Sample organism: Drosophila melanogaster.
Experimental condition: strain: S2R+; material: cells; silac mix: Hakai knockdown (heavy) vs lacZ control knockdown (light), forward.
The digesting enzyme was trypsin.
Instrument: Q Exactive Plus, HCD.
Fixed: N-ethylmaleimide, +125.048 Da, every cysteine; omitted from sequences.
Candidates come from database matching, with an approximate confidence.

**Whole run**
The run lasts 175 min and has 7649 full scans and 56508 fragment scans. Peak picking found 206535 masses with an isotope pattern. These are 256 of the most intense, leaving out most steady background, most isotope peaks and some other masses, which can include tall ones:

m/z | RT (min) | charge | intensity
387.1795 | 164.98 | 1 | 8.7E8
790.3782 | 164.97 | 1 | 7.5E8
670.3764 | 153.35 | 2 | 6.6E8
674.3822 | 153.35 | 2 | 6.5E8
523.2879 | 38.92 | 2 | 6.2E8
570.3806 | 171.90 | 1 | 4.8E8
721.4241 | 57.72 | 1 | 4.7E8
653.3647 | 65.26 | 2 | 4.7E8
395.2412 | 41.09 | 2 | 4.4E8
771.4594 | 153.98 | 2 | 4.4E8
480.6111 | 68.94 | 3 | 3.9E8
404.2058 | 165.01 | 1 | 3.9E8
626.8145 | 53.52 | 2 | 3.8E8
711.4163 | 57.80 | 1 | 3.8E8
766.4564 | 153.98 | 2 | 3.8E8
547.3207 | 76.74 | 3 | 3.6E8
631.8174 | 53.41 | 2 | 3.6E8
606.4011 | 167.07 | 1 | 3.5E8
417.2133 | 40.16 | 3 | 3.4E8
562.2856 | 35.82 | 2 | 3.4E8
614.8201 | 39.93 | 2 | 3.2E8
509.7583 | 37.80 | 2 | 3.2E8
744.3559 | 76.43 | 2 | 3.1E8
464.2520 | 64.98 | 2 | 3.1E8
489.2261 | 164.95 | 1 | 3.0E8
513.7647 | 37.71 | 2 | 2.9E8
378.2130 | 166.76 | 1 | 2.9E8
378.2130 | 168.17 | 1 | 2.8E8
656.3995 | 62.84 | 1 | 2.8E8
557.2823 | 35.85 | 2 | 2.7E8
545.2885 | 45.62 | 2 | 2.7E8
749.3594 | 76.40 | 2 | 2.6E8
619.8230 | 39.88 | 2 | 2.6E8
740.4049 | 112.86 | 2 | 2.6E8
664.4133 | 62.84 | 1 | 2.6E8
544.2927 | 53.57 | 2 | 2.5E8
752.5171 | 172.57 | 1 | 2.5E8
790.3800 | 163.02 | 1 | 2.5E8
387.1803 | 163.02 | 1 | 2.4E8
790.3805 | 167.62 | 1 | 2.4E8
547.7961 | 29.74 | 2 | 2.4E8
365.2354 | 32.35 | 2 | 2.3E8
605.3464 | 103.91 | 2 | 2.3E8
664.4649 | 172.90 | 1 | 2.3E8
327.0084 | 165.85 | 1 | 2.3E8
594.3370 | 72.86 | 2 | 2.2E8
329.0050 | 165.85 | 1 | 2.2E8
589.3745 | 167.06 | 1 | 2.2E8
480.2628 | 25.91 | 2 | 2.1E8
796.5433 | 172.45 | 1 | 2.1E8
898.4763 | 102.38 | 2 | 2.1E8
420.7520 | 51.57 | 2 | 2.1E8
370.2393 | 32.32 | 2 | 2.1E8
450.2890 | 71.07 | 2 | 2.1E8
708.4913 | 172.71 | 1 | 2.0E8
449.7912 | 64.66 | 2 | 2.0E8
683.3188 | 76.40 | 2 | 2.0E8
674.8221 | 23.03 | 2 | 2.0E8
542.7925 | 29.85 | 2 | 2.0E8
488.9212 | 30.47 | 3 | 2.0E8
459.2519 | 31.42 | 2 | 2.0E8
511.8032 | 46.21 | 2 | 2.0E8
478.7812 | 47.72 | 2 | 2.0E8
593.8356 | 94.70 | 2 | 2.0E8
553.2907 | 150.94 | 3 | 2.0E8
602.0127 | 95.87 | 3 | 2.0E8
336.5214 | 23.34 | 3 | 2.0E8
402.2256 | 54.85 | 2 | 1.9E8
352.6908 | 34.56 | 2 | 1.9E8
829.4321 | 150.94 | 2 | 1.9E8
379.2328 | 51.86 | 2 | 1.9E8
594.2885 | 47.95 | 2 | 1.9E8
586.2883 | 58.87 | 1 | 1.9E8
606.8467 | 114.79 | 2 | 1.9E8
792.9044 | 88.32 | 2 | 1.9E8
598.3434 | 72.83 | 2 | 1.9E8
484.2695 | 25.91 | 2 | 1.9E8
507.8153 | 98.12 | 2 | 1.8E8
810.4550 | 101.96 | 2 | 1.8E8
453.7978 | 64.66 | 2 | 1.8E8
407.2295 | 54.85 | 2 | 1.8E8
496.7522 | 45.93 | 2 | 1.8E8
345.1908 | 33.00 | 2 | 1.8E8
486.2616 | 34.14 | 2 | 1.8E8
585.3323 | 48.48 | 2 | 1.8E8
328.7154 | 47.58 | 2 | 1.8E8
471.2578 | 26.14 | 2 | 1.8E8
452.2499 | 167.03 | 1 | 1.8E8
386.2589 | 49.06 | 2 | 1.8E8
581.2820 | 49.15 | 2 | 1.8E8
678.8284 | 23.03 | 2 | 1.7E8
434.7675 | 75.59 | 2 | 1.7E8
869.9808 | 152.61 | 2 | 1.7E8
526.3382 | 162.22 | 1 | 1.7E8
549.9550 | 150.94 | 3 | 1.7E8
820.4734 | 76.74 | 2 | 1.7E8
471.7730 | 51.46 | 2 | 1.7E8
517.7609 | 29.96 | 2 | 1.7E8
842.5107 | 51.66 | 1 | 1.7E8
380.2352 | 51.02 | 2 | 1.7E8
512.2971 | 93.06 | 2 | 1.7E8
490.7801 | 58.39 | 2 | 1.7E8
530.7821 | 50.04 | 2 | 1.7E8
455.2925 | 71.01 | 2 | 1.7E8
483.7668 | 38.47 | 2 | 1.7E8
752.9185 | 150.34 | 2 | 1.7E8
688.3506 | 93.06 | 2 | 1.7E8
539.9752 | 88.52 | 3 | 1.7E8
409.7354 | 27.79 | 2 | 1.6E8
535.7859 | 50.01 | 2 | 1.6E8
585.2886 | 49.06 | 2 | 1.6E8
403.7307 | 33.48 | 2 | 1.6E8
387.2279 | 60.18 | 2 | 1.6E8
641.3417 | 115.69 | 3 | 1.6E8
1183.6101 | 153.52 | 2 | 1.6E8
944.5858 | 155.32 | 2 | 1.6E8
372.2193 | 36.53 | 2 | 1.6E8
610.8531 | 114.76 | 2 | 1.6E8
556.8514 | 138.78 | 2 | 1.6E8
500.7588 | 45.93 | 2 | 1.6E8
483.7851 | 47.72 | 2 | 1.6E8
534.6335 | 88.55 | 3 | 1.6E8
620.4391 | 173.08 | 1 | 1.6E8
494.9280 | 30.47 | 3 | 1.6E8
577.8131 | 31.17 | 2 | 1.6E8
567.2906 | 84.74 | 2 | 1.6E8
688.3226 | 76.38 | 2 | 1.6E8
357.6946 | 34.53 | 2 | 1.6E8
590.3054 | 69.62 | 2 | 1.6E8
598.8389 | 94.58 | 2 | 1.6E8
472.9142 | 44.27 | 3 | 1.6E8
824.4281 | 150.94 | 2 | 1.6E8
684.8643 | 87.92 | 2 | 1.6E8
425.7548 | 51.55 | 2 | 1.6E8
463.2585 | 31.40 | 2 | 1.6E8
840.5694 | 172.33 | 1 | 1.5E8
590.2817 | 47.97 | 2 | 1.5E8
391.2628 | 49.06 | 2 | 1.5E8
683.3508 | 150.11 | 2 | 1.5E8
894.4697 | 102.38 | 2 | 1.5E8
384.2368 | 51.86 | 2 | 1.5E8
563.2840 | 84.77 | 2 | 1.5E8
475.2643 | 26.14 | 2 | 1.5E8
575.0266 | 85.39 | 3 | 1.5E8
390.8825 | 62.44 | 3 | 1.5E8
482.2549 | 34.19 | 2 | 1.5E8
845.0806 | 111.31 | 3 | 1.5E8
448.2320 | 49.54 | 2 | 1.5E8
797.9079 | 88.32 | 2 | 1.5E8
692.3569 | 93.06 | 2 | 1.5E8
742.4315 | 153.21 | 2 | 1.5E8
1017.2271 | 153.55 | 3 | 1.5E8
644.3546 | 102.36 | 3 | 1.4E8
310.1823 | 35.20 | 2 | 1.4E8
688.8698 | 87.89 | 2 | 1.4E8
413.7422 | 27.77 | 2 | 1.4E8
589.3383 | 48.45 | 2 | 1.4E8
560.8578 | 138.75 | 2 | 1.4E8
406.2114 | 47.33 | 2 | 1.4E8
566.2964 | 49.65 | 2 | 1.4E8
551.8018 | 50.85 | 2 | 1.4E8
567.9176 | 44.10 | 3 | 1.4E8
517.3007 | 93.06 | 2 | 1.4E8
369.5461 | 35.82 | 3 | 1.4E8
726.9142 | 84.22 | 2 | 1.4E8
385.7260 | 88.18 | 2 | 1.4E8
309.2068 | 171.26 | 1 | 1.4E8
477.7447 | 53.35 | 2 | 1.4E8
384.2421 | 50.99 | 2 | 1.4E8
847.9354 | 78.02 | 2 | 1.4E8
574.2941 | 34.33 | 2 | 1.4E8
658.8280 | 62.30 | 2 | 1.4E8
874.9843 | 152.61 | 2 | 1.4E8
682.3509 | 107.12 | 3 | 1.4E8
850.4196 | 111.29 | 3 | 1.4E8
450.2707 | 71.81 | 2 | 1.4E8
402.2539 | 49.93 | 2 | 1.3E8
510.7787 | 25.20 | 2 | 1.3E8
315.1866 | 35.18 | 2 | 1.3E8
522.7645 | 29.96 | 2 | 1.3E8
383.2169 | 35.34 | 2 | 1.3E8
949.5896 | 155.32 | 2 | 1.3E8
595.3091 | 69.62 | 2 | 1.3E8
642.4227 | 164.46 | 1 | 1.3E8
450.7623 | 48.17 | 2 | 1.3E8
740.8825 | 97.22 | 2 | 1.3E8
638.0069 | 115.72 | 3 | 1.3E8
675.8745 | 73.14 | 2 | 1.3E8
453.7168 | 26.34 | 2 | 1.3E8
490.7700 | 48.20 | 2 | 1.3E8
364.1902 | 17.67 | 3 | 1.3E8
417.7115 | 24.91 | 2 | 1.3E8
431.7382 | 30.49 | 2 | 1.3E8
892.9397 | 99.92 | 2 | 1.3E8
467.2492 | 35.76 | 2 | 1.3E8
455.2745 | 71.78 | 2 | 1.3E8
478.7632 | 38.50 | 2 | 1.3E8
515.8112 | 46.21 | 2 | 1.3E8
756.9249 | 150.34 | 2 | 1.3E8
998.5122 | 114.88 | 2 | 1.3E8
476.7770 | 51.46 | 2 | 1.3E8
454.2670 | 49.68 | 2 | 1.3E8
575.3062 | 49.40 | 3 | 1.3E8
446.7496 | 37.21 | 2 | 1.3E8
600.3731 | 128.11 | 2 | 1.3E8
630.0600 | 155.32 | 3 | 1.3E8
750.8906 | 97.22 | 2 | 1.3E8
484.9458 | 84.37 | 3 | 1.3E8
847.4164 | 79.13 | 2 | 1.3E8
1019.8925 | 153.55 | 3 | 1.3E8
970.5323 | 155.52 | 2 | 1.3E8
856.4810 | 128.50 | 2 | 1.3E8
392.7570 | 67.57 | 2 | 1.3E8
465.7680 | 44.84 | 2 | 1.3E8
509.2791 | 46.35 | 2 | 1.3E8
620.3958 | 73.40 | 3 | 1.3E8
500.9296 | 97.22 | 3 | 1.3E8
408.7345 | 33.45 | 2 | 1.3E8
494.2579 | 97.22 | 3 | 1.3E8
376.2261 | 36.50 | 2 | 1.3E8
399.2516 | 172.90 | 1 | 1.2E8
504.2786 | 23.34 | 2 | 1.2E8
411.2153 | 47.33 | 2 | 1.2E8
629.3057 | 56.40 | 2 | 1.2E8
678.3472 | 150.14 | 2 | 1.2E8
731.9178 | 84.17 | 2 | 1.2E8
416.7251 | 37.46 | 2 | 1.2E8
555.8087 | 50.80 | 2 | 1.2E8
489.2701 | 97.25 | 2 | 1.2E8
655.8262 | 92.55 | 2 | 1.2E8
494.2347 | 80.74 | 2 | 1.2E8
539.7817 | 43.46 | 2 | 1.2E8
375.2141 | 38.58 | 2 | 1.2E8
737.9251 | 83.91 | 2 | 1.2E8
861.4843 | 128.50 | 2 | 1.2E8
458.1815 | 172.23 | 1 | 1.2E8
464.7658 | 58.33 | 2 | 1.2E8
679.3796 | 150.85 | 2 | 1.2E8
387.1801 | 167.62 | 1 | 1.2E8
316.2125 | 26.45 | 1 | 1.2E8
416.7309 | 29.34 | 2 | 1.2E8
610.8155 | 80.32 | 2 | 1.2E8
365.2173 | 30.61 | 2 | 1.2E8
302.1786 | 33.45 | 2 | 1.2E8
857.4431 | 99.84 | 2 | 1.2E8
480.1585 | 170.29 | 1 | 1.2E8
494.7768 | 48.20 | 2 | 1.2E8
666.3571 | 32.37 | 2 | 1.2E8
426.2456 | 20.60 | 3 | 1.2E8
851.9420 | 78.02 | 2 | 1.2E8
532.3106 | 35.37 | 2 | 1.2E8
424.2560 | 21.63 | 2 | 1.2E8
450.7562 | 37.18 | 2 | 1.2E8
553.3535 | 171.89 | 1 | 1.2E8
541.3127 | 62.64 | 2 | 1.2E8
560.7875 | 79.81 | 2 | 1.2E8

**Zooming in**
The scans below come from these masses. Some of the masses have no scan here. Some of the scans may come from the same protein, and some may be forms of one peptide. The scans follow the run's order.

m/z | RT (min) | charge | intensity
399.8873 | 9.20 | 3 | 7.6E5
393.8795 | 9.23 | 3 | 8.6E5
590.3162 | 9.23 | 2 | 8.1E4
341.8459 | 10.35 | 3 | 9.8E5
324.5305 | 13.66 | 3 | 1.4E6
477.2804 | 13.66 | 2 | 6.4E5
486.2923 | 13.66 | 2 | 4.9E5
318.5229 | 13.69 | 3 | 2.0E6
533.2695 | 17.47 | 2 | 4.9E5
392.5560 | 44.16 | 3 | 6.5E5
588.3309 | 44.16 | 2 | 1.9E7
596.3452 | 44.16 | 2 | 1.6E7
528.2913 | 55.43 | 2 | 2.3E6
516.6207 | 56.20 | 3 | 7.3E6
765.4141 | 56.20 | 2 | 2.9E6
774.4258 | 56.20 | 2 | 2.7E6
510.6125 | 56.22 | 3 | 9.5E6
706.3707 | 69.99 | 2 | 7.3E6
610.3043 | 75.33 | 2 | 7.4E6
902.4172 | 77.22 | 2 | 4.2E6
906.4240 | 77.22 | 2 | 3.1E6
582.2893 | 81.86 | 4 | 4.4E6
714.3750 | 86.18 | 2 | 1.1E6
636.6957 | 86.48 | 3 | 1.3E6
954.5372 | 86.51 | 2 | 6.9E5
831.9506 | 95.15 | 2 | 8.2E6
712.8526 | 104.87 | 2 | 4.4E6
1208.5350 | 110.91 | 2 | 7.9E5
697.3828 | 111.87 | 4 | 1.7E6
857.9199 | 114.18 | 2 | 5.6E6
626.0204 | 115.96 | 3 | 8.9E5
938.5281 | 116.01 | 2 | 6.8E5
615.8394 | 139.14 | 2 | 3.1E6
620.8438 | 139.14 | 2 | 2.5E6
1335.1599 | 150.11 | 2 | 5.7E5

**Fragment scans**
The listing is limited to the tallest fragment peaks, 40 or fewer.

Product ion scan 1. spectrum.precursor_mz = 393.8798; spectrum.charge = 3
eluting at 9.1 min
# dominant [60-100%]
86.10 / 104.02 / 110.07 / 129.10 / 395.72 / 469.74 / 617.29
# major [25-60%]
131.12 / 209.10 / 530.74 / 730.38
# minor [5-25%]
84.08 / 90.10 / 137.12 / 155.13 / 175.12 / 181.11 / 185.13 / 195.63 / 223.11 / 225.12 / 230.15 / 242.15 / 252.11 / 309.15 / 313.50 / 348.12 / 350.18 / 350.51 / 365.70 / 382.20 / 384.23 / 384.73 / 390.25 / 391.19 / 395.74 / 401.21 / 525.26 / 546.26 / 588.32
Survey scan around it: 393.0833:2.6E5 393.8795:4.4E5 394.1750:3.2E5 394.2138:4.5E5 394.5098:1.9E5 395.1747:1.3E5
Putative peptide: LQHAPNESKR 0.99
Peaks accounted for:
175.12 y1
390.25 y3
195.63 y3(2+)
730.38 y6
365.70 y6(2+)
401.21 y7(2+)
469.74 y8(2+)
313.50 y8(3+)
242.15 b2
525.26 y9-17(2+)
225.12 b2-17
84.08 Imm-K-17
86.10 Imm-L/I
110.07 Imm-H

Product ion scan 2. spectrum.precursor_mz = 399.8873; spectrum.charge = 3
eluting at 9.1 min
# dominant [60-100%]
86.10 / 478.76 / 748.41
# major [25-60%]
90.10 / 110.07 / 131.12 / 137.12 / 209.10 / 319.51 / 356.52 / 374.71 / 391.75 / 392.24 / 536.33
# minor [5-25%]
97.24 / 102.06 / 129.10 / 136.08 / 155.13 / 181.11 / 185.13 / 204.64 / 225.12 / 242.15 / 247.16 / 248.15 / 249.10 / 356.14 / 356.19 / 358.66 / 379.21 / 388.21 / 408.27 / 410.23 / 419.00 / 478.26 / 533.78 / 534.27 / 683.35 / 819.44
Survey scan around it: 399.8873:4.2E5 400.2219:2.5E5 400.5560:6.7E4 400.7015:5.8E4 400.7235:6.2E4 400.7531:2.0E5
Relative to scan 1, this peptide measures about 18.02 Da heavier. Shared peaks include that scan's b2. Moved by the same mass, divided by the ion's charge: scan 1's y3 to 408.27, y3(2+) to 204.64, y6 to 748.41, y6(2+) to 374.71, y7(2+) to 410.23.
Putative peptide: LQHAPNESK(+8.01)R(+10.01) 0.99
Peaks accounted for:
185.13 y1
408.27 y3
204.64 y3(2+)
748.41 y6
374.71 y6(2+)
819.44 y7
410.23 y7(2+)
478.76 y8(2+)
319.51 y8(3+)
242.15 b2
379.21 b3
533.78 y9-18(2+)
534.27 y9-17(2+)
225.12 b2-17
181.11 internal-HA-28
209.10 internal-HA
86.10 Imm-L/I
102.06 Imm-E
110.07 Imm-H

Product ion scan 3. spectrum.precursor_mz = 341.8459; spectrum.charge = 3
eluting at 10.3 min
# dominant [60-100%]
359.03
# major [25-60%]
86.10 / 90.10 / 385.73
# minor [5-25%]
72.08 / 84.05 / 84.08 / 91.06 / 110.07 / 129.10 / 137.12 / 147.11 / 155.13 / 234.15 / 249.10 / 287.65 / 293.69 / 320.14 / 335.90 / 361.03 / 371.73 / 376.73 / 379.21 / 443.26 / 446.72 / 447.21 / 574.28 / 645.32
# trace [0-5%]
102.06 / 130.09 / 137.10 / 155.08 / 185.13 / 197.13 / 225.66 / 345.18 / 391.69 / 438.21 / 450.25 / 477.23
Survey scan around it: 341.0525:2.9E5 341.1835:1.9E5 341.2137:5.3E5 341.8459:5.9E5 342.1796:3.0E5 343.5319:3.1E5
Compared with scan 1, the neutral mass is about 156.10 Da lighter. Shifted by that mass, divided by the ion's charge: that scan's y3 to 234.15 (y2 here), y6 to 574.28 (y5 here), y6(2+) to 287.65 (y5(2+) here), y8(2+) to 391.69 (y7(2+) here).
Putative peptide: LQHAPNESK 0.99
Peaks accounted for:
147.11 y1
234.15 y2
477.23 y4
574.28 y5
287.65 y5(2+)
645.32 y6
391.69 y7(2+)
379.21 b3
450.25 b4
129.10 y1-18
130.09 y1-17
345.18 y3-18
446.72 y8-18(2+)
447.21 y8-17(2+)
84.05 Imm-E-18
84.08 Imm-K-17
86.10 Imm-L/I
102.06 Imm-E
110.07 Imm-H

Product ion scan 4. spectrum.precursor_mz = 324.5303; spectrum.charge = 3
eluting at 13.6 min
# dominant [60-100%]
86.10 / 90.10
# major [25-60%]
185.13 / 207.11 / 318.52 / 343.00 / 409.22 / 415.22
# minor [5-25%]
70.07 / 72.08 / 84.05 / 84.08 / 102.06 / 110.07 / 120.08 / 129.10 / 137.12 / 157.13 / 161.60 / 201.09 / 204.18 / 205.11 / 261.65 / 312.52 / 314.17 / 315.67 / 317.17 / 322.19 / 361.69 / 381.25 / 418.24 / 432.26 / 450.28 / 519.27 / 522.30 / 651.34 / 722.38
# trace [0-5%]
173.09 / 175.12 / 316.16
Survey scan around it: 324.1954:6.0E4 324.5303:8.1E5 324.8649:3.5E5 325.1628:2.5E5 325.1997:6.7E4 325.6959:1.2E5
Putative peptide: K(+8.01)LAELSHR(+10.01) 0.99
Peaks accounted for:
185.13 y1
322.19 y2
161.60 y2(2+)
409.22 y3
205.11 y3(2+)
522.30 y4
261.65 y4(2+)
651.34 y5
722.38 y6
361.69 y6(2+)
418.24 y7(2+)
450.28 b4
317.17 y5-18(2+)
318.52 prec-18(3+)
173.09 internal-AE-28
201.09 internal-AE
314.17 internal-LAE
84.05 Imm-E-18
86.10 Imm-L/I
102.06 Imm-E
110.07 Imm-H

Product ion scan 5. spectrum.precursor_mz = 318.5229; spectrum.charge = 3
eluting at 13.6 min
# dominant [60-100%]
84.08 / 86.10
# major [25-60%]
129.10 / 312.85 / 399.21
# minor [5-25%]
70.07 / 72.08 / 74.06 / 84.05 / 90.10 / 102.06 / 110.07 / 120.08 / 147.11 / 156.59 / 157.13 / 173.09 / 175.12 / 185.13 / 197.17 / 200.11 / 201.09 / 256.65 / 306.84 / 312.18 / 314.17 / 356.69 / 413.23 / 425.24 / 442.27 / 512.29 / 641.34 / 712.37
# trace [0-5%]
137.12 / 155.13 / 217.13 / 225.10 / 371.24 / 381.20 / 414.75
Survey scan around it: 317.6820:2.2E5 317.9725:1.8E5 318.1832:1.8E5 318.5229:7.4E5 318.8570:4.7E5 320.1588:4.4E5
Putative peptide: KLAELSHR 0.99
Peaks accounted for:
175.12 y1
312.18 y2
156.59 y2(2+)
399.21 y3
200.11 y3(2+)
512.29 y4
256.65 y4(2+)
641.34 y5
712.37 y6
356.69 y6(2+)
413.23 y7(2+)
442.27 b4
381.20 y3-18
425.24 b4-17
312.85 prec-17(3+)
157.13 internal-LA-28
173.09 internal-AE-28
185.13 internal-LA
201.09 internal-AE
225.10 internal-SH
314.17 internal-LAE
84.05 Imm-E-18
84.08 Imm-K-17
86.10 Imm-L/I
102.06 Imm-E
110.07 Imm-H

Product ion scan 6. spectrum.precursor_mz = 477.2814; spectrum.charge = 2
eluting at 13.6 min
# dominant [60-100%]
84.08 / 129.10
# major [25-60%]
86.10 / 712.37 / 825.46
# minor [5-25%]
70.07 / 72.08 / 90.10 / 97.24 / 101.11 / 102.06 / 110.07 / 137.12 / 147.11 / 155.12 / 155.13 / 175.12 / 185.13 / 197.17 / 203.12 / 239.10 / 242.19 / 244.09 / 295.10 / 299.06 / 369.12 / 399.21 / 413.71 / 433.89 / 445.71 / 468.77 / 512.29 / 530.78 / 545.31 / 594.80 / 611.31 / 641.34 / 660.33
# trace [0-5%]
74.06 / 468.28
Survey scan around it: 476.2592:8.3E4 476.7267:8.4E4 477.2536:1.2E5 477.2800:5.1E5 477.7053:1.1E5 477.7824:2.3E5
The same neutral mass as scan 5, at another charge and at about the same time. Recurring here: that scan's y1, y3, y4, y5 and y6.
Putative peptide: KLAELSHR 0.99
Peaks accounted for:
175.12 y1
399.21 y3
512.29 y4
641.34 y5
712.37 y6
825.46 y7
242.19 b2
101.11 a1
468.28 prec-18(2+)
468.77 prec-17(2+)
84.08 Imm-K-17
86.10 Imm-L/I
102.06 Imm-E
110.07 Imm-H

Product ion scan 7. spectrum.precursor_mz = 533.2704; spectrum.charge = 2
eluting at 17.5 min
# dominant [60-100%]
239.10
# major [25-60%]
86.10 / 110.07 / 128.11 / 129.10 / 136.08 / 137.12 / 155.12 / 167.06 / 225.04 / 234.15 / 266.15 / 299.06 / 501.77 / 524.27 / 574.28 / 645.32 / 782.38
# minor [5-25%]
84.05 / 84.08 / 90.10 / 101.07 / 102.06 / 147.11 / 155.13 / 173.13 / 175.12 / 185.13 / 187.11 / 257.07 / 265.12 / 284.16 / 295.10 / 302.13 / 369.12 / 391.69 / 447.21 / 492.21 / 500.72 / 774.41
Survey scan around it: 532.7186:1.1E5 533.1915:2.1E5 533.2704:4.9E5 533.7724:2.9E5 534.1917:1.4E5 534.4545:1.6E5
Against scan 3, the neutral mass is about 42.01 Da heavier. The peaks in common include that scan's y1, y2, y5, y6 and y7(2+).
Putative peptide: (+42.01)-LQHAPNESK 0.75
Peaks accounted for:
147.11 y1
234.15 y2
574.28 y5
645.32 y6
782.38 y7
391.69 y7(2+)
284.16 b2
129.10 y1-18
447.21 y8-17(2+)
266.15 b2-18
128.11 a1
524.27 prec-18(2+)
84.05 Imm-E-18
84.08 Imm-K-17
86.10 Imm-L/I
101.07 Imm-Q
102.06 Imm-E
110.07 Imm-H

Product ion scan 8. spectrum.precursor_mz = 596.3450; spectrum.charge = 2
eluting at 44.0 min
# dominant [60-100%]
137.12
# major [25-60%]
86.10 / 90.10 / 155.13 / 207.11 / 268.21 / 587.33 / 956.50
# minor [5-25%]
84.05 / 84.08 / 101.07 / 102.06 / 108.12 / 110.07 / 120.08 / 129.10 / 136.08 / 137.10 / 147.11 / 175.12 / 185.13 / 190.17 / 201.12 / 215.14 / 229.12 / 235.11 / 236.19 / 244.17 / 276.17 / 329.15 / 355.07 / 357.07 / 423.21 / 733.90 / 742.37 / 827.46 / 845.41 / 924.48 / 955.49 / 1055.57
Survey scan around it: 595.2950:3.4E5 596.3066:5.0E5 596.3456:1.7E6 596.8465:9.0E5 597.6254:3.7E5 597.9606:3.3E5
Putative peptide: K(+8.01)VESELTELK(+8.01) 0.99
Peaks accounted for:
155.13 y1
268.21 y2
827.46 y7
956.50 y8
1055.57 y9
236.19 b2
924.48 b8
137.12 y1-18
587.33 prec-18(2+)
84.05 Imm-E-18
86.10 Imm-L/I
102.06 Imm-E

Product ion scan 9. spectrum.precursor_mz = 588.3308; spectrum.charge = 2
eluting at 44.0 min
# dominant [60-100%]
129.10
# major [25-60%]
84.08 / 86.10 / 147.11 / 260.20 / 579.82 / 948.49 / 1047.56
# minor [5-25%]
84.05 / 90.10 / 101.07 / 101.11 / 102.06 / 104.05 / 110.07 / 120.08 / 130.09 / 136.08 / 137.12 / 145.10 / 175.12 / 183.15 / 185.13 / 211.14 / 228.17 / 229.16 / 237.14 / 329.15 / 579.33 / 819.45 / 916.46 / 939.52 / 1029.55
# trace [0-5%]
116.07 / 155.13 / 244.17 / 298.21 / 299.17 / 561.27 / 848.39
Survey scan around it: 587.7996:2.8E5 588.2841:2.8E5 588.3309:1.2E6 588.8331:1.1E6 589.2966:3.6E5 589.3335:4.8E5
Putative peptide: KVESELTELK 0.99
Peaks accounted for:
147.11 y1
260.20 y2
819.45 y7
948.49 y8
1047.56 y9
228.17 b2
916.46 b8
1029.55 b9
129.10 y1-18
130.09 y1-17
211.14 b2-17
101.11 a1
579.33 prec-18(2+)
579.82 prec-17(2+)
84.05 Imm-E-18
84.08 Imm-K-17
86.10 Imm-L/I
102.06 Imm-E

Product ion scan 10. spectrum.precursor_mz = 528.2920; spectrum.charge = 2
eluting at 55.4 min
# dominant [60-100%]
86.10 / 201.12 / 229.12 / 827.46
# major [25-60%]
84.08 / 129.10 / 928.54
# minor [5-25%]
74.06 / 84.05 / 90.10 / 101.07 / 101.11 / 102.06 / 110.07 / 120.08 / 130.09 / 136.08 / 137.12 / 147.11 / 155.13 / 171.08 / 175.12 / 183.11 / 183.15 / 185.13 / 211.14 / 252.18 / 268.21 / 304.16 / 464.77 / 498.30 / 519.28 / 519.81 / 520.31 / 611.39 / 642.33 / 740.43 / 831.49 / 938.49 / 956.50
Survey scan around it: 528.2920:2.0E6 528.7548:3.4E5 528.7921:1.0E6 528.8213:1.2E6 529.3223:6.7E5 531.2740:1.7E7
Against scan 8, this peptide measures about 136.11 Da lighter. The peaks in common include scan 8's y1, y2, y7 and y8.
Putative peptide: VESELTELK(+8.01) 0.99
Peaks accounted for:
155.13 y1
268.21 y2
498.30 y4
611.39 y5
740.43 y6
827.46 y7
956.50 y8
229.12 b2
137.12 y1-18
938.49 y8-18
201.12 a2
519.28 prec-18(2+)
74.06 Imm-T
84.05 Imm-E-18
86.10 Imm-L/I
102.06 Imm-E

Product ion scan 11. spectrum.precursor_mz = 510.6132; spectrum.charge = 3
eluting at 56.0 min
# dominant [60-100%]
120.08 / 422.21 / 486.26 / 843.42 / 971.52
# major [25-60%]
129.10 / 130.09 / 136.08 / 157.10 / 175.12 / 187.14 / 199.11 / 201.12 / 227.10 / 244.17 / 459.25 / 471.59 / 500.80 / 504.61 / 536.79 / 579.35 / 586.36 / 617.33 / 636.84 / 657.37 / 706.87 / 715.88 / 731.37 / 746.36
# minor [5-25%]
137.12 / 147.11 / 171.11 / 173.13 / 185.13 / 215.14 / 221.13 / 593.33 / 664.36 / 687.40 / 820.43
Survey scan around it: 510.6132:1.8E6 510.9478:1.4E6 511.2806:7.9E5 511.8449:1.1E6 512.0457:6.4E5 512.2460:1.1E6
Putative peptide: KVGTSLTPEEEALR 0.90
Peaks accounted for:
175.12 y1
617.33 y5
746.36 y6
843.42 y7
422.21 y7(2+)
586.36 b6
687.40 b7
504.61 prec-18(3+)

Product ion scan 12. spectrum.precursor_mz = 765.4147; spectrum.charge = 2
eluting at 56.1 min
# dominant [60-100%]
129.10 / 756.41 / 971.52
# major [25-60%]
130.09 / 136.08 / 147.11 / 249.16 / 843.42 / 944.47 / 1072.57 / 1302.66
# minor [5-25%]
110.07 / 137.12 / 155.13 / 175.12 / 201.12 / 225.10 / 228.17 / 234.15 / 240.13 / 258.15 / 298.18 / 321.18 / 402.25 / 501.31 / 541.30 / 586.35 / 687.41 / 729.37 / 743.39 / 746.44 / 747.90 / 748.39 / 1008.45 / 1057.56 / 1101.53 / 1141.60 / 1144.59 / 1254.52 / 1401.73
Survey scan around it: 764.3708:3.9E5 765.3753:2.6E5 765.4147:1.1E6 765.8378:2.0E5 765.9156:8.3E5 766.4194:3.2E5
The same neutral mass as scan 11, in a different charge state and at about the same time. Shared peaks include that scan's b6, b7, y1 and y7.
Putative peptide: KVGTSLTPEEEALR 0.99
Peaks accounted for:
175.12 y1
843.42 y7
944.47 y8
1057.56 y9
1144.59 y10
1302.66 y12
1401.73 y13
228.17 b2
586.35 b6
687.41 b7
756.41 prec-18(2+)
240.13 internal-VGT-18
258.15 internal-VGT

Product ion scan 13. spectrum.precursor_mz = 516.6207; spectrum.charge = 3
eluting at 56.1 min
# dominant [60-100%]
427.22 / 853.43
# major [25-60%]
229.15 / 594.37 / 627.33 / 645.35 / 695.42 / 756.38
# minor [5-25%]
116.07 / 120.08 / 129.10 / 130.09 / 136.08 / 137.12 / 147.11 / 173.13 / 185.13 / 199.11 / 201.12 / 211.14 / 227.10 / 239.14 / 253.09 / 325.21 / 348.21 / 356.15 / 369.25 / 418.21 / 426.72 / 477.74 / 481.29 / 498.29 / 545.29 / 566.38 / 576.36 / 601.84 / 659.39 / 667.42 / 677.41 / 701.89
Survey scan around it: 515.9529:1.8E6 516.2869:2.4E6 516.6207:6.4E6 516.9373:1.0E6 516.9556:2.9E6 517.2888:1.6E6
Putative peptide: K(+8.01)VGTSLTPEEEALR(+10.01) 0.99
Peaks accounted for:
185.13 y1
369.25 y3
498.29 y4
627.33 y5
756.38 y6
853.43 y7
427.22 y7(2+)
477.74 y8(2+)
481.29 b5
594.37 b6
695.42 b7
348.21 b7(2+)
418.21 y7-18(2+)
576.36 b6-18
677.41 b7-18
566.38 a6
667.42 a7
173.13 internal-SL-28
199.11 internal-TP
201.12 internal-SL
227.10 internal-PE
356.15 internal-PEE

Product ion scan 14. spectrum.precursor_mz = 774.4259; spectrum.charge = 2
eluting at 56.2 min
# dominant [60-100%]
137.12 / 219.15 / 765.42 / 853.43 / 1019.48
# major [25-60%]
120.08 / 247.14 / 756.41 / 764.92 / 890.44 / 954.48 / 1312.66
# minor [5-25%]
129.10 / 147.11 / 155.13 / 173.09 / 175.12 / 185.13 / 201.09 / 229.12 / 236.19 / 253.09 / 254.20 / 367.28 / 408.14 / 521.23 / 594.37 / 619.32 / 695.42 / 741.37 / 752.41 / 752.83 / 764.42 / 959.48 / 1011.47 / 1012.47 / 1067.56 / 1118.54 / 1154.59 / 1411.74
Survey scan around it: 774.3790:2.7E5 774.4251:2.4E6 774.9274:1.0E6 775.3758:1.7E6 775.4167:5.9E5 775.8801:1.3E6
Same neutral mass as scan 13, in a different charge state and at about the same time. Recurring here: scan 13's b6, b7, y1 and y7.
Putative peptide: K(+8.01)VGTSLTPEEEALR(+10.01) 0.99
Peaks accounted for:
185.13 y1
853.43 y7
954.48 y8
1067.56 y9
1154.59 y10
1312.66 y12
1411.74 y13
236.19 b2
594.37 b6
695.42 b7
619.32 y11-18(2+)
765.42 prec-18(2+)

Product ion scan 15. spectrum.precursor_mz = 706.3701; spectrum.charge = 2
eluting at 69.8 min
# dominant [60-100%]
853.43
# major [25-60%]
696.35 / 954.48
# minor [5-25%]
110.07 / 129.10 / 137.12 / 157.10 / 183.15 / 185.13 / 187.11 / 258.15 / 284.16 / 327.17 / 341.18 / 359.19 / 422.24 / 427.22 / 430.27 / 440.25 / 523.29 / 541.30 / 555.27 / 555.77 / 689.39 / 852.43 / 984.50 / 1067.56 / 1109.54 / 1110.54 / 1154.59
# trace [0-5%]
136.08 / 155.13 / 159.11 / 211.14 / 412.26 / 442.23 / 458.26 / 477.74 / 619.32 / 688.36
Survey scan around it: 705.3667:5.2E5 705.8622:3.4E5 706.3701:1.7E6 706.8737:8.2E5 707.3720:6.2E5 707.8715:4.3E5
Relative to scan 14, the neutral mass is about 136.11 Da lighter. The peaks in common include that scan's y1, y7, y8, y9 and y10. Shifted by that mass: scan 14's b6 to 458.26 (b5 here).
Putative peptide: VGTSLTPEEEALR(+10.01) 0.99
Peaks accounted for:
185.13 y1
853.43 y7
427.22 y7(2+)
954.48 y8
477.74 y8(2+)
1067.56 y9
1154.59 y10
157.10 b2
258.15 b3
458.26 b5
619.32 y11-18(2+)
327.17 b4-18
440.25 b5-18
541.30 b6-18
129.10 a2
430.27 a5
359.19 internal-GTSL

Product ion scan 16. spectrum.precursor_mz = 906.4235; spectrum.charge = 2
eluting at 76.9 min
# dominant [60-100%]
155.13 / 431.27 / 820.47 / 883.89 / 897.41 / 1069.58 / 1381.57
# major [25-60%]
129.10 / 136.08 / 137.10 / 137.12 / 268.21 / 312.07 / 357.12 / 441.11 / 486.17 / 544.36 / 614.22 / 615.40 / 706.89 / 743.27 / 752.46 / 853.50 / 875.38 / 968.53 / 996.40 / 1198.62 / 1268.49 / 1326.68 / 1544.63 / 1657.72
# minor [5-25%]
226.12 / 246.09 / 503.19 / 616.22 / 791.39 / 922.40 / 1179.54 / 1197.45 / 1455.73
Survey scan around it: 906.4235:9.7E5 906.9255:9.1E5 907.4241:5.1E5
Putative peptide: CQEQETDTHALYIK(+8.01) 0.99
Peaks accounted for:
155.13 y1
268.21 y2
431.27 y3
544.36 y4
615.40 y5
752.46 y6
853.50 y7
968.53 y8
1069.58 y9
1198.62 y10
1326.68 y11
1455.73 y12
357.12 b2
486.17 b3
614.22 b4
743.27 b5
1197.45 b9
1268.49 b10
1381.57 b11
1544.63 b12
1657.72 b13
137.12 y1-18
897.41 prec-18(2+)
136.08 Imm-Y

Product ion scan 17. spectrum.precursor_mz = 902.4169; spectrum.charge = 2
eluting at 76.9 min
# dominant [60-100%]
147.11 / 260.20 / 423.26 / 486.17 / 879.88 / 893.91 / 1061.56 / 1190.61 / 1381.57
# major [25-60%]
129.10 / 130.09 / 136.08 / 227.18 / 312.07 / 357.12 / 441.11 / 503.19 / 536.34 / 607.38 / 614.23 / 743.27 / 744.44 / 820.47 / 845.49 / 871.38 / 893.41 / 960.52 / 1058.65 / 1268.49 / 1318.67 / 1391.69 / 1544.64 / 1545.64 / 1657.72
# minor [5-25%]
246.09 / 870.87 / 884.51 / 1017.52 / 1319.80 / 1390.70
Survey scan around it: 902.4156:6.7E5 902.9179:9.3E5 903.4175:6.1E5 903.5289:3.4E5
Relative to scan 16, the neutral mass is about 8.01 Da lighter. The peaks in common include that scan's b2, b3, b4, b5, b10, b11, b12 and b13. Moved by the same mass: that scan's y1 to 147.11, y2 to 260.20, y3 to 423.26, y4 to 536.34, y5 to 607.38.
Putative peptide: CQEQETDTHALYIK 0.99
Peaks accounted for:
147.11 y1
260.20 y2
423.26 y3
536.34 y4
607.38 y5
744.44 y6
845.49 y7
960.52 y8
1061.56 y9
1190.61 y10
1318.67 y11
357.12 b2
486.17 b3
614.23 b4
743.27 b5
1268.49 b10
1381.57 b11
1544.64 b12
1657.72 b13
129.10 y1-18
130.09 y1-17
893.41 prec-18(2+)
893.91 prec-17(2+)
136.08 Imm-Y
1545.64 b12+i

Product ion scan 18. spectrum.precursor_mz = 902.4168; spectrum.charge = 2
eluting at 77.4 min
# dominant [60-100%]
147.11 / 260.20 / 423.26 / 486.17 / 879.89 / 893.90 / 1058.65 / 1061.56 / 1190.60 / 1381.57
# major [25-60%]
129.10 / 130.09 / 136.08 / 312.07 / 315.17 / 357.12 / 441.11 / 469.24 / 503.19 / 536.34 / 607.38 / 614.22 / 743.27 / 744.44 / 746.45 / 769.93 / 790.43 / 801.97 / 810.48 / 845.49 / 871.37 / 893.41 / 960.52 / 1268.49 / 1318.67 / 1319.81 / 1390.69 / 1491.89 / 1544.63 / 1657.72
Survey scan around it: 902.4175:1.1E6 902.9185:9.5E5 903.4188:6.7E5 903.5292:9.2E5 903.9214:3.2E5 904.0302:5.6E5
Same precursor as scan 17 and at about the same time. Recurring here: scan 17's y4, y5, y6, y7, y8, y9, y10 and y11.
Putative peptide: CQEQETDTHALYIK 0.99
Peaks accounted for:
147.11 y1
260.20 y2
423.26 y3
536.34 y4
607.38 y5
744.44 y6
845.49 y7
960.52 y8
1061.56 y9
1190.60 y10
1318.67 y11
357.12 b2
486.17 b3
614.22 b4
743.27 b5
1268.49 b10
1381.57 b11
1544.63 b12
1657.72 b13
129.10 y1-18
130.09 y1-17
893.41 prec-18(2+)
893.90 prec-17(2+)
136.08 Imm-Y

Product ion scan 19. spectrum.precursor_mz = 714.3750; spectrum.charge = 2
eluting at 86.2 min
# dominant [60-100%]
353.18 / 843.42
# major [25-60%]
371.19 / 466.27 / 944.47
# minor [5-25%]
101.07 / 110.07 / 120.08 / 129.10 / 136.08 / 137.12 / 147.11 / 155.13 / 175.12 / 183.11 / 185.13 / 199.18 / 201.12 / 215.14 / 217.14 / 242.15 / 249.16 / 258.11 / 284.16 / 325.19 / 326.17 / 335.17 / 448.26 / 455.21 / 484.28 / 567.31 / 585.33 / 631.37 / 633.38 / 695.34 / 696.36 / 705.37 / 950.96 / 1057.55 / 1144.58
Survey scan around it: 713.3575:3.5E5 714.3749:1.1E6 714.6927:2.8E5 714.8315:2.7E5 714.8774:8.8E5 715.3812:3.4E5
Relative to scan 12, the neutral mass is about 102.08 Da lighter. Recurring here: that scan's y1, y7, y8, y9 and y10. Shifted by that mass: scan 12's b6 to 484.28 (b5 here), b7 to 585.33 (b6 here).
Putative peptide: (+26.02)-VGTSLTPEEEALR 0.90
Peaks accounted for:
175.12 y1
843.42 y7
944.47 y8
1057.55 y9
1144.58 y10
183.11 b2
284.16 b3
371.19 b4
484.28 b5
585.33 b6
353.18 b4-18
466.27 b5-18
567.31 b6-18
705.37 prec-18(2+)
185.13 internal-AL
201.12 internal-SL
215.14 internal-LT

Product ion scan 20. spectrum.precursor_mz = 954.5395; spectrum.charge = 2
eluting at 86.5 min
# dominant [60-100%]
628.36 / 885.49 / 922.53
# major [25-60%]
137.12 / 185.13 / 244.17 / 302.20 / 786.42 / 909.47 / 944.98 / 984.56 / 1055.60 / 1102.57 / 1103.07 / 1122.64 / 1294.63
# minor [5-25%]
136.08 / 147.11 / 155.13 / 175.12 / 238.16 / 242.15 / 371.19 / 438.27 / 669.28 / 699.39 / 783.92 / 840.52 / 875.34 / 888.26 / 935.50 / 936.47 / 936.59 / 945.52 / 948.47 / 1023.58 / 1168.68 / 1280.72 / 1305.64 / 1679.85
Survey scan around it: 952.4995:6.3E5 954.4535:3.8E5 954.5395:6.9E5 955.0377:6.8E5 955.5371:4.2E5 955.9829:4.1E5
Putative peptide: TK(+8.01)LQNM(+15.99)LAVVSAPTQFK(+8.01) 0.99
Peaks accounted for:
155.13 y1
302.20 y2
628.36 y5
699.39 y6
786.42 y7
885.49 y8
984.56 y9
1055.60 y10
1168.68 y11
238.16 b2
1023.58 b9
1122.64 b10
1280.72 b12
137.12 y1-18
922.53 prec-64(2+)
945.52 prec-18(2+)
185.13 internal-LA
242.15 internal-LQ

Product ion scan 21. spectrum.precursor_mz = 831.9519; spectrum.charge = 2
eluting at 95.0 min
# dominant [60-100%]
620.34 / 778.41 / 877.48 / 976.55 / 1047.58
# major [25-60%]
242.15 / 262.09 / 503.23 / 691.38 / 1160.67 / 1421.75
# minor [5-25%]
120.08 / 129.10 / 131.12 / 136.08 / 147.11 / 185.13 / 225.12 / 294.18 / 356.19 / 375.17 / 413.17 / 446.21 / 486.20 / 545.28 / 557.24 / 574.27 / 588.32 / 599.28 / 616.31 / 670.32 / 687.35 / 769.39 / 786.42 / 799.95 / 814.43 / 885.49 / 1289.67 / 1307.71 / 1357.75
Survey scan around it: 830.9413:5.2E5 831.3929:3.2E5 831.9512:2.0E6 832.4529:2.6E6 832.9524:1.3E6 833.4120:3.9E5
Putative peptide: LQNM(+15.99)LAVVSAPTQFK 0.99
Peaks accounted for:
147.11 y1
294.18 y2
620.34 y5
691.38 y6
778.41 y7
877.48 y8
976.55 y9
1047.58 y10
1160.67 y11
1307.71 y12
1421.75 y13
242.15 b2
356.19 b3
503.23 b4
616.31 b5
687.35 b6
786.42 b7
885.49 b8
129.10 y1-18
1357.75 y13-64
225.12 b2-17
486.20 b4-17
599.28 b5-17
670.32 b6-17
769.39 b7-17
588.32 a5
799.95 prec-64(2+)
185.13 internal-LA
262.09 internal-NM(+15.99)
375.17 internal-NM(+15.99)L
446.21 internal-NM(+15.99)LA
120.08 Imm-F

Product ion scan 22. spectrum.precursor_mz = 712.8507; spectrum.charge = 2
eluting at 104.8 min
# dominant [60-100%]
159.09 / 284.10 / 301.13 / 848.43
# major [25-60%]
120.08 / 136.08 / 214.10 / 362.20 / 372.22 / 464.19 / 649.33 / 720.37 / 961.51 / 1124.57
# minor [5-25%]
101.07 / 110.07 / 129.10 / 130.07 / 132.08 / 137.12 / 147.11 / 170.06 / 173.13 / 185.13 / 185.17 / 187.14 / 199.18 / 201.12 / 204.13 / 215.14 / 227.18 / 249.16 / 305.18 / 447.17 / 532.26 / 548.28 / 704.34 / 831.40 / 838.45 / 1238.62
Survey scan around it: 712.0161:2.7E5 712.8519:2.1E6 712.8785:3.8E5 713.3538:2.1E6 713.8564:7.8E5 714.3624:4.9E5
Putative peptide: WNYLQATWGTGK 0.99
Peaks accounted for:
147.11 y1
204.13 y2
305.18 y3
362.20 y4
548.28 y5
649.33 y6
720.37 y7
848.43 y8
961.51 y9
1124.57 y10
1238.62 y11
301.13 b2
464.19 b3
129.10 y1-18
831.40 y8-17
284.10 b2-17
447.17 b3-17
704.34 prec-17(2+)
101.07 Imm-Q
136.08 Imm-Y
159.09 Imm-W

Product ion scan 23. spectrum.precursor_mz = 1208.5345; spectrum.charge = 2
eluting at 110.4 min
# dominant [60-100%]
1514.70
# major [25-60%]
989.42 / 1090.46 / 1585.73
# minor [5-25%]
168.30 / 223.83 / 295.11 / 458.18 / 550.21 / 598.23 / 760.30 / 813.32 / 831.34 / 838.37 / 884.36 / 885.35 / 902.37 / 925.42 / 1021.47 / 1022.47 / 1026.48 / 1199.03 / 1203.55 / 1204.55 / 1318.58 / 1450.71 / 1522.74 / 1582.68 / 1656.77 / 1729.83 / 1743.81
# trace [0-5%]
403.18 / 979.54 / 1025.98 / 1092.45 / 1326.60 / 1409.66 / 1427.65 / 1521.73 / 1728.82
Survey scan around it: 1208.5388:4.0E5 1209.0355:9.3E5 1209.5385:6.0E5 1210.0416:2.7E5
Putative peptide: M(+15.99)FYSQSAAPVDITPENVM(+15.99)CR 0.99
Peaks accounted for:
403.18 y2
550.21 y3
989.42 y7
1090.46 y8
1203.55 y9
1318.58 y10
1514.70 y12
1585.73 y13
1656.77 y14
1743.81 y15
295.11 b2
458.18 b3
760.30 b6
831.34 b7
902.37 b8
1326.60 b12
1427.65 b13
925.42 y7-64
1450.71 y12-64
1521.73 y13-64
813.32 b7-18
838.37 b8-64
884.36 b8-18
885.35 b8-17
1204.55 y9+i
1522.74 y13-64+i

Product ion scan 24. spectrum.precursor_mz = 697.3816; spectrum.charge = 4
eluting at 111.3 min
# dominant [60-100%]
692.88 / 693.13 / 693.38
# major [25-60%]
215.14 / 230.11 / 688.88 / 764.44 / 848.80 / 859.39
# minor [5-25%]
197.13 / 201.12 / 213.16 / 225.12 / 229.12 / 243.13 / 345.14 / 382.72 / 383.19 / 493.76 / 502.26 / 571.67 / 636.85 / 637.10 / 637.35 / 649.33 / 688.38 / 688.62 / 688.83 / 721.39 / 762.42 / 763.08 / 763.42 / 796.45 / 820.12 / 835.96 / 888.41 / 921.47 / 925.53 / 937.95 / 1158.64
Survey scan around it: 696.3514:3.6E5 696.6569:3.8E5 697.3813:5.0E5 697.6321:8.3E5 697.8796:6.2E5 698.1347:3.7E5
Putative peptide: ELSAVKPHQQQVIQTLHSLFGSKPN 0.90
Peaks accounted for:
230.11 y2
502.26 y5
649.33 y6
762.42 y7
493.76 y9(2+)
721.39 y13(2+)
763.08 y20(3+)
848.80 y23(3+)
636.85 y23(4+)
243.13 b2
225.12 b2-18
383.19 b4-18
215.14 a2
692.88 prec-18(4+)
693.13 prec-17(4+)
201.12 internal-LS
213.16 internal-VI
637.10 y23(4+)+i
637.35 y23(4+)+2i
693.38 prec-17(4+)+i
763.42 y20(3+)+i

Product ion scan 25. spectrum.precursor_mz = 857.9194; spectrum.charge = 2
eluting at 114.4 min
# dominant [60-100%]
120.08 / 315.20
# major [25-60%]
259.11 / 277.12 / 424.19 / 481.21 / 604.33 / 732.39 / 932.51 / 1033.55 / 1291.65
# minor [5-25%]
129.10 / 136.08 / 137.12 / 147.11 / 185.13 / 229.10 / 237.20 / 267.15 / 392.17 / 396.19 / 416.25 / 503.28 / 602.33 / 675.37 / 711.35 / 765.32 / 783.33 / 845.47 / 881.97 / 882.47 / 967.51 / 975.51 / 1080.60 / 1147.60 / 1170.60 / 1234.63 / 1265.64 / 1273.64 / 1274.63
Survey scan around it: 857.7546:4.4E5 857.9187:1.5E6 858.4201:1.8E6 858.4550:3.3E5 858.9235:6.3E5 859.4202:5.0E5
Putative peptide: (+42.01)-SFFGSNTSLGATSTPAK 0.99
Peaks accounted for:
147.11 y1
315.20 y3
416.25 y4
503.28 y5
604.33 y6
675.37 y7
732.39 y8
845.47 y9
932.51 y10
1033.55 y11
1147.60 y12
1234.63 y13
1291.65 y14
277.12 b2
424.19 b3
481.21 b4
783.33 b7
129.10 y1-18
1273.64 y14-18
1274.63 y14-17
711.35 y15-17(2+)
259.11 b2-18
765.32 b7-18
396.19 a3
120.08 Imm-F

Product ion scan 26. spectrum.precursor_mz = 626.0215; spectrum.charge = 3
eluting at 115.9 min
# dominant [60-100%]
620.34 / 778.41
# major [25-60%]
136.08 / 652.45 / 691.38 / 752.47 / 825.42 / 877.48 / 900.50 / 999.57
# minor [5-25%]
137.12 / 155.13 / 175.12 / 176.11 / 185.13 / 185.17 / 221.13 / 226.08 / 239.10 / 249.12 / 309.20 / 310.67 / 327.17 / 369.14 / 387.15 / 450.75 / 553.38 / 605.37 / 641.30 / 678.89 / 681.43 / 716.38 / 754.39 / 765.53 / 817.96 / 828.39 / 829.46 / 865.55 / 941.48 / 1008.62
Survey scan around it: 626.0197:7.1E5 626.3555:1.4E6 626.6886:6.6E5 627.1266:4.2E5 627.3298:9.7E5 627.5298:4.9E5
Against scan 21, this peptide measures about 213.15 Da heavier. Shared peaks include that scan's y5, y6, y7 and y8. Moved by the same mass: scan 21's b4 to 716.38 (b6 here), b5 to 829.46 (b7 here), b6 to 900.50 (b8 here), b7 to 999.57 (b9 here).
Putative peptide: TKLQNMLAVVSAPTQFK 0.90
Peaks accounted for:
620.34 y5
310.67 y5(2+)
691.38 y6
778.41 y7
877.48 y8
716.38 b6
829.46 b7
900.50 b8
450.75 b8(2+)
999.57 b9
185.13 internal-LA
327.17 internal-PTQ

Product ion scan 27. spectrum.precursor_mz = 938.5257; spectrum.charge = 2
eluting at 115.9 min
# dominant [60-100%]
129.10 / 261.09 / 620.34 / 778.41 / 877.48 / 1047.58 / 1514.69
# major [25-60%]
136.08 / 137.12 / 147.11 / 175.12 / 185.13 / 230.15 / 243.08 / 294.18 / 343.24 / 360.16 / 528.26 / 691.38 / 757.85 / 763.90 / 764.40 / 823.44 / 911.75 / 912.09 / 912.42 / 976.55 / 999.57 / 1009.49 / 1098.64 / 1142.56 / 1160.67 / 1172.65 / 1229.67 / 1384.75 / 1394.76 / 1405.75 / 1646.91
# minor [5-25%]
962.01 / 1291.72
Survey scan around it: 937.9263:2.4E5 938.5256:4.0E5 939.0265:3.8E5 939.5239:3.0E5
Same neutral mass as scan 26, in a different charge state and at about the same time. The peaks in common include scan 26's b9, y5, y6, y7 and y8.
Putative peptide: TKLQNMLAVVSAPTQFK 0.99
Peaks accounted for:
147.11 y1
294.18 y2
620.34 y5
691.38 y6
778.41 y7
877.48 y8
976.55 y9
1047.58 y10
1160.67 y11
1291.72 y12
1405.75 y13
1646.91 y15
230.15 b2
343.24 b3
999.57 b9
1098.64 b10
129.10 y1-18

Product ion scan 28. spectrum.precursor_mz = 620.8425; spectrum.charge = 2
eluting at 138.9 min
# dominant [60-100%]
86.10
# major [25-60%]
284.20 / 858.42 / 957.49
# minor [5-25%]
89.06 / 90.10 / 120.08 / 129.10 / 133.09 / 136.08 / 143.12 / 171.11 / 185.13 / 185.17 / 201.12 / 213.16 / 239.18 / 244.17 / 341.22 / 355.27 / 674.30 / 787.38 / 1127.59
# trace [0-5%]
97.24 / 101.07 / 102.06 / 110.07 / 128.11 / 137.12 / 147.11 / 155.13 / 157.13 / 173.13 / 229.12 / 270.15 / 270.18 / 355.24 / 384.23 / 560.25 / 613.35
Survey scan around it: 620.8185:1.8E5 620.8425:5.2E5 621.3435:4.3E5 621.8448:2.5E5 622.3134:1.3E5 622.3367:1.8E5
Putative peptide: LGLVALNFCR(+10.01) 0.99
Peaks accounted for:
185.13 y1
560.25 y3
674.30 y4
787.38 y5
858.42 y6
957.49 y7
1127.59 y9
171.11 b2
284.20 b3
143.12 a2
185.17 internal-LV-28
213.16 internal-LV
270.18 internal-GLV
341.22 internal-GLVA
86.10 Imm-L/I
120.08 Imm-F

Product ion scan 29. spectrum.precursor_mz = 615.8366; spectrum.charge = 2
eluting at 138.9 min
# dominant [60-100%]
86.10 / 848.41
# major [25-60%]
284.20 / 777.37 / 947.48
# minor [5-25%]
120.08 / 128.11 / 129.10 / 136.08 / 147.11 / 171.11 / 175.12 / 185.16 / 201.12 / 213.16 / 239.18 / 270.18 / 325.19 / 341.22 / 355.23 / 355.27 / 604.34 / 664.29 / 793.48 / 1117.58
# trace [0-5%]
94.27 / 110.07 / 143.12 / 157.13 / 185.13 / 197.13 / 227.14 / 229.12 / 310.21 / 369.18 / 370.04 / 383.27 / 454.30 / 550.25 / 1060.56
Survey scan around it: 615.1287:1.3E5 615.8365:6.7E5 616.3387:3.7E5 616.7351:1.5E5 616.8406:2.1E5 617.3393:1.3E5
Relative to scan 28, the neutral mass is about 10.01 Da lighter. The peaks in common include that scan's b2 and b3. Moved by the same mass: scan 28's y1 to 175.12, y3 to 550.25, y4 to 664.29, y5 to 777.37, y6 to 848.41.
Putative peptide: LGLVALNFCR 0.99
Peaks accounted for:
175.12 y1
550.25 y3
664.29 y4
777.37 y5
848.41 y6
947.48 y7
1060.56 y8
1117.58 y9
171.11 b2
284.20 b3
383.27 b4
454.30 b5
143.12 a2
355.27 a4
157.13 internal-AL-28
185.13 internal-AL
185.16 internal-LV-28
213.16 internal-LV
270.18 internal-GLV
341.22 internal-GLVA
86.10 Imm-L/I
120.08 Imm-F

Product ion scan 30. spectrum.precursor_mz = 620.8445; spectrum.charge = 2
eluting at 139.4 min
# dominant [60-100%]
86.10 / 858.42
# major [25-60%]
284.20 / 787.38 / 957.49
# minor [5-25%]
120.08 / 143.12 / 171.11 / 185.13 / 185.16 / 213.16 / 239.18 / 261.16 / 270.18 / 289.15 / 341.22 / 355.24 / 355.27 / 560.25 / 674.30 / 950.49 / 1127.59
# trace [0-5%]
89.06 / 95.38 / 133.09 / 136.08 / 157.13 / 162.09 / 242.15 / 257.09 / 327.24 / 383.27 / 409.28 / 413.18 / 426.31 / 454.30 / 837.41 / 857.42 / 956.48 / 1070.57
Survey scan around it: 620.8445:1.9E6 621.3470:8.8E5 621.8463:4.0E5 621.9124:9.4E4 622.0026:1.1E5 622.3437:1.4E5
The same precursor as scan 28 and at about the same time. Shared peaks include scan 28's b3, y1, y3, y4, y5, y6, y7 and y9.
Putative peptide: LGLVALNFCR(+10.01) 0.99
Peaks accounted for:
185.13 y1
413.18 y2
560.25 y3
674.30 y4
787.38 y5
858.42 y6
957.49 y7
1070.57 y8
1127.59 y9
171.11 b2
284.20 b3
383.27 b4
454.30 b5
143.12 a2
355.27 a4
426.31 a5
185.16 internal-LV-28
213.16 internal-LV
270.18 internal-GLV
341.22 internal-GLVA
86.10 Imm-L/I
120.08 Imm-F

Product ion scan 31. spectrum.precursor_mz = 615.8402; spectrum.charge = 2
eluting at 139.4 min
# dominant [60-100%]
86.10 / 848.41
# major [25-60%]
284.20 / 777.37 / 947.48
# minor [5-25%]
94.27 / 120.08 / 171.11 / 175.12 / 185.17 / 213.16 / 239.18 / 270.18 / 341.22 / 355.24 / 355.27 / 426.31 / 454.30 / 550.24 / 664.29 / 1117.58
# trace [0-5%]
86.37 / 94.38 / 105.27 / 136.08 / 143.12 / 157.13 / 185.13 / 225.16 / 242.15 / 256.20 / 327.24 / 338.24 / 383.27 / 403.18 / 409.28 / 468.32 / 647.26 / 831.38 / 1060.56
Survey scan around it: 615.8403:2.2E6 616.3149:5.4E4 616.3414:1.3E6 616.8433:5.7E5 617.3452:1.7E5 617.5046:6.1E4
Same precursor as scan 29 and at about the same time. The peaks in common include scan 29's y1, y3, y4, y5, y6, y7, y8 and y9.
Putative peptide: LGLVALNFCR 0.99
Peaks accounted for:
175.12 y1
403.18 y2
550.24 y3
664.29 y4
777.37 y5
848.41 y6
947.48 y7
1060.56 y8
1117.58 y9
171.11 b2
284.20 b3
383.27 b4
454.30 b5
647.26 y4-17
831.38 y6-17
143.12 a2
256.20 a3
355.27 a4
426.31 a5
157.13 internal-AL-28
185.13 internal-AL
185.17 internal-LV-28
213.16 internal-LV
270.18 internal-GLV
341.22 internal-GLVA
86.10 Imm-L/I
120.08 Imm-F

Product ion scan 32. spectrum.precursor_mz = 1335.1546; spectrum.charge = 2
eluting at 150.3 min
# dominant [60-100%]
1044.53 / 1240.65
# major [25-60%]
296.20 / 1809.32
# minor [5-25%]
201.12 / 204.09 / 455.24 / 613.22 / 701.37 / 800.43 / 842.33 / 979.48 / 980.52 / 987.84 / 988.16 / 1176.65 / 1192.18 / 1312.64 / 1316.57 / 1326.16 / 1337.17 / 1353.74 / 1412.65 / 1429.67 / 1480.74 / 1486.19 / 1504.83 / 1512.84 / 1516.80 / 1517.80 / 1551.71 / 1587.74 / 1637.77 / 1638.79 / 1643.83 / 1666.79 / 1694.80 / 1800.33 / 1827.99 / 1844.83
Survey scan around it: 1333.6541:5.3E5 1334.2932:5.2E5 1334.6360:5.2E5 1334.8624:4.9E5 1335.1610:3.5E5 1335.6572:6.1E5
Putative peptide: QANSDNPDPTLYIPVPM(+15.99)VGFNDLK(+8.01) 0.90
Peaks accounted for:
701.37 y6
800.43 y7
1044.53 y9
1240.65 y11
1353.74 y12
1516.80 y13
1827.99 y16
842.33 b8
1316.57 b12
1429.67 b13
1176.65 y11-64
613.22 b6-17
1412.65 b13-17
1326.16 prec-18(2+)
1517.80 y13+i

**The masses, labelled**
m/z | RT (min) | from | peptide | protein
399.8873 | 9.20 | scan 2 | LQHAPNESK(+8.01)R(+10.01) | Nup54
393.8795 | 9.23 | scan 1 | LQHAPNESKR | Nup54
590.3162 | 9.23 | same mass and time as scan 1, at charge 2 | LQHAPNESKR | Nup54
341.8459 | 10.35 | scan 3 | LQHAPNESK | Nup54
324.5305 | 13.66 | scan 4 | K(+8.01)LAELSHR(+10.01) | Nup54
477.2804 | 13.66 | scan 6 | KLAELSHR | Nup54
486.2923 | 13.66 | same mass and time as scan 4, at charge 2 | K(+8.01)LAELSHR(+10.01) | Nup54
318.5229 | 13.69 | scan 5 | KLAELSHR | Nup54
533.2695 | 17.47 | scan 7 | (+42.01)-LQHAPNESK (uncertain) | Nup54, if the peptide is right
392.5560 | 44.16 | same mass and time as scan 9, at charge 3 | KVESELTELK | Nup54
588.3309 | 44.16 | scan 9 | KVESELTELK | Nup54
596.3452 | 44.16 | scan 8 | K(+8.01)VESELTELK(+8.01) | Nup54
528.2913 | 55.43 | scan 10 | VESELTELK(+8.01) | Nup54
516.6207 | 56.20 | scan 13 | K(+8.01)VGTSLTPEEEALR(+10.01) | Nup54
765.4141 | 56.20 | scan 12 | KVGTSLTPEEEALR | Nup54
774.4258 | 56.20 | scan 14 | K(+8.01)VGTSLTPEEEALR(+10.01) | Nup54
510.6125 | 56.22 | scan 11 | KVGTSLTPEEEALR | Nup54
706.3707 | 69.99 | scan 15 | VGTSLTPEEEALR(+10.01) | Nup54
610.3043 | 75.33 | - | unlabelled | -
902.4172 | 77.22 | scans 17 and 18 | CQEQETDTHALYIK | Nup54
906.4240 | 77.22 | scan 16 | CQEQETDTHALYIK(+8.01) | Nup54
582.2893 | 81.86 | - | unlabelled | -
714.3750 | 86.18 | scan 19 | (+26.02)-VGTSLTPEEEALR | Nup54
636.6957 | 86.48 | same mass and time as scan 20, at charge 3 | TK(+8.01)LQNM(+15.99)LAVVSAPTQFK(+8.01) | Nup54
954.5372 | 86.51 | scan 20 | TK(+8.01)LQNM(+15.99)LAVVSAPTQFK(+8.01) | Nup54
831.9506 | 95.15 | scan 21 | LQNM(+15.99)LAVVSAPTQFK | Nup54
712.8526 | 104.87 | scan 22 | WNYLQATWGTGK | Nup54
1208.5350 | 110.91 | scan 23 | M(+15.99)FYSQSAAPVDITPENVM(+15.99)CR | Nup54
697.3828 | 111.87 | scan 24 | ELSAVKPHQQQVIQTLHSLFGSKPN | Nup54
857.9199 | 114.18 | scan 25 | (+42.01)-SFFGSNTSLGATSTPAK | Nup54
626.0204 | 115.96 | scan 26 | TKLQNMLAVVSAPTQFK | Nup54
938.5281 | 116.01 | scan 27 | TKLQNMLAVVSAPTQFK | Nup54
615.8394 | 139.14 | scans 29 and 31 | LGLVALNFCR | Nup54
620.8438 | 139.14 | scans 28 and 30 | LGLVALNFCR(+10.01) | Nup54
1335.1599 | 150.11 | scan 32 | QANSDNPDPTLYIPVPM(+15.99)VGFNDLK(+8.01) | Nup54

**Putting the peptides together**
- Scans 1, 2, 3, 4, 5, 6, 8, 9, 10, 11, 12, 13, 14, 15, 16, 17, 18, 19, 20, 21, 22, 23, 24, 25, 26, 27, 28, 29, 30, 31 and 32: 16 peptides of Probable nucleoporin Nup54 (Nup54, Q9V6B9). These scans cover residues 2-18, 248-279, 295-329, 355-364, 420-443, 448-471, 487-494 and 507-537 of its 610 residues. Scan 7 may belong here too.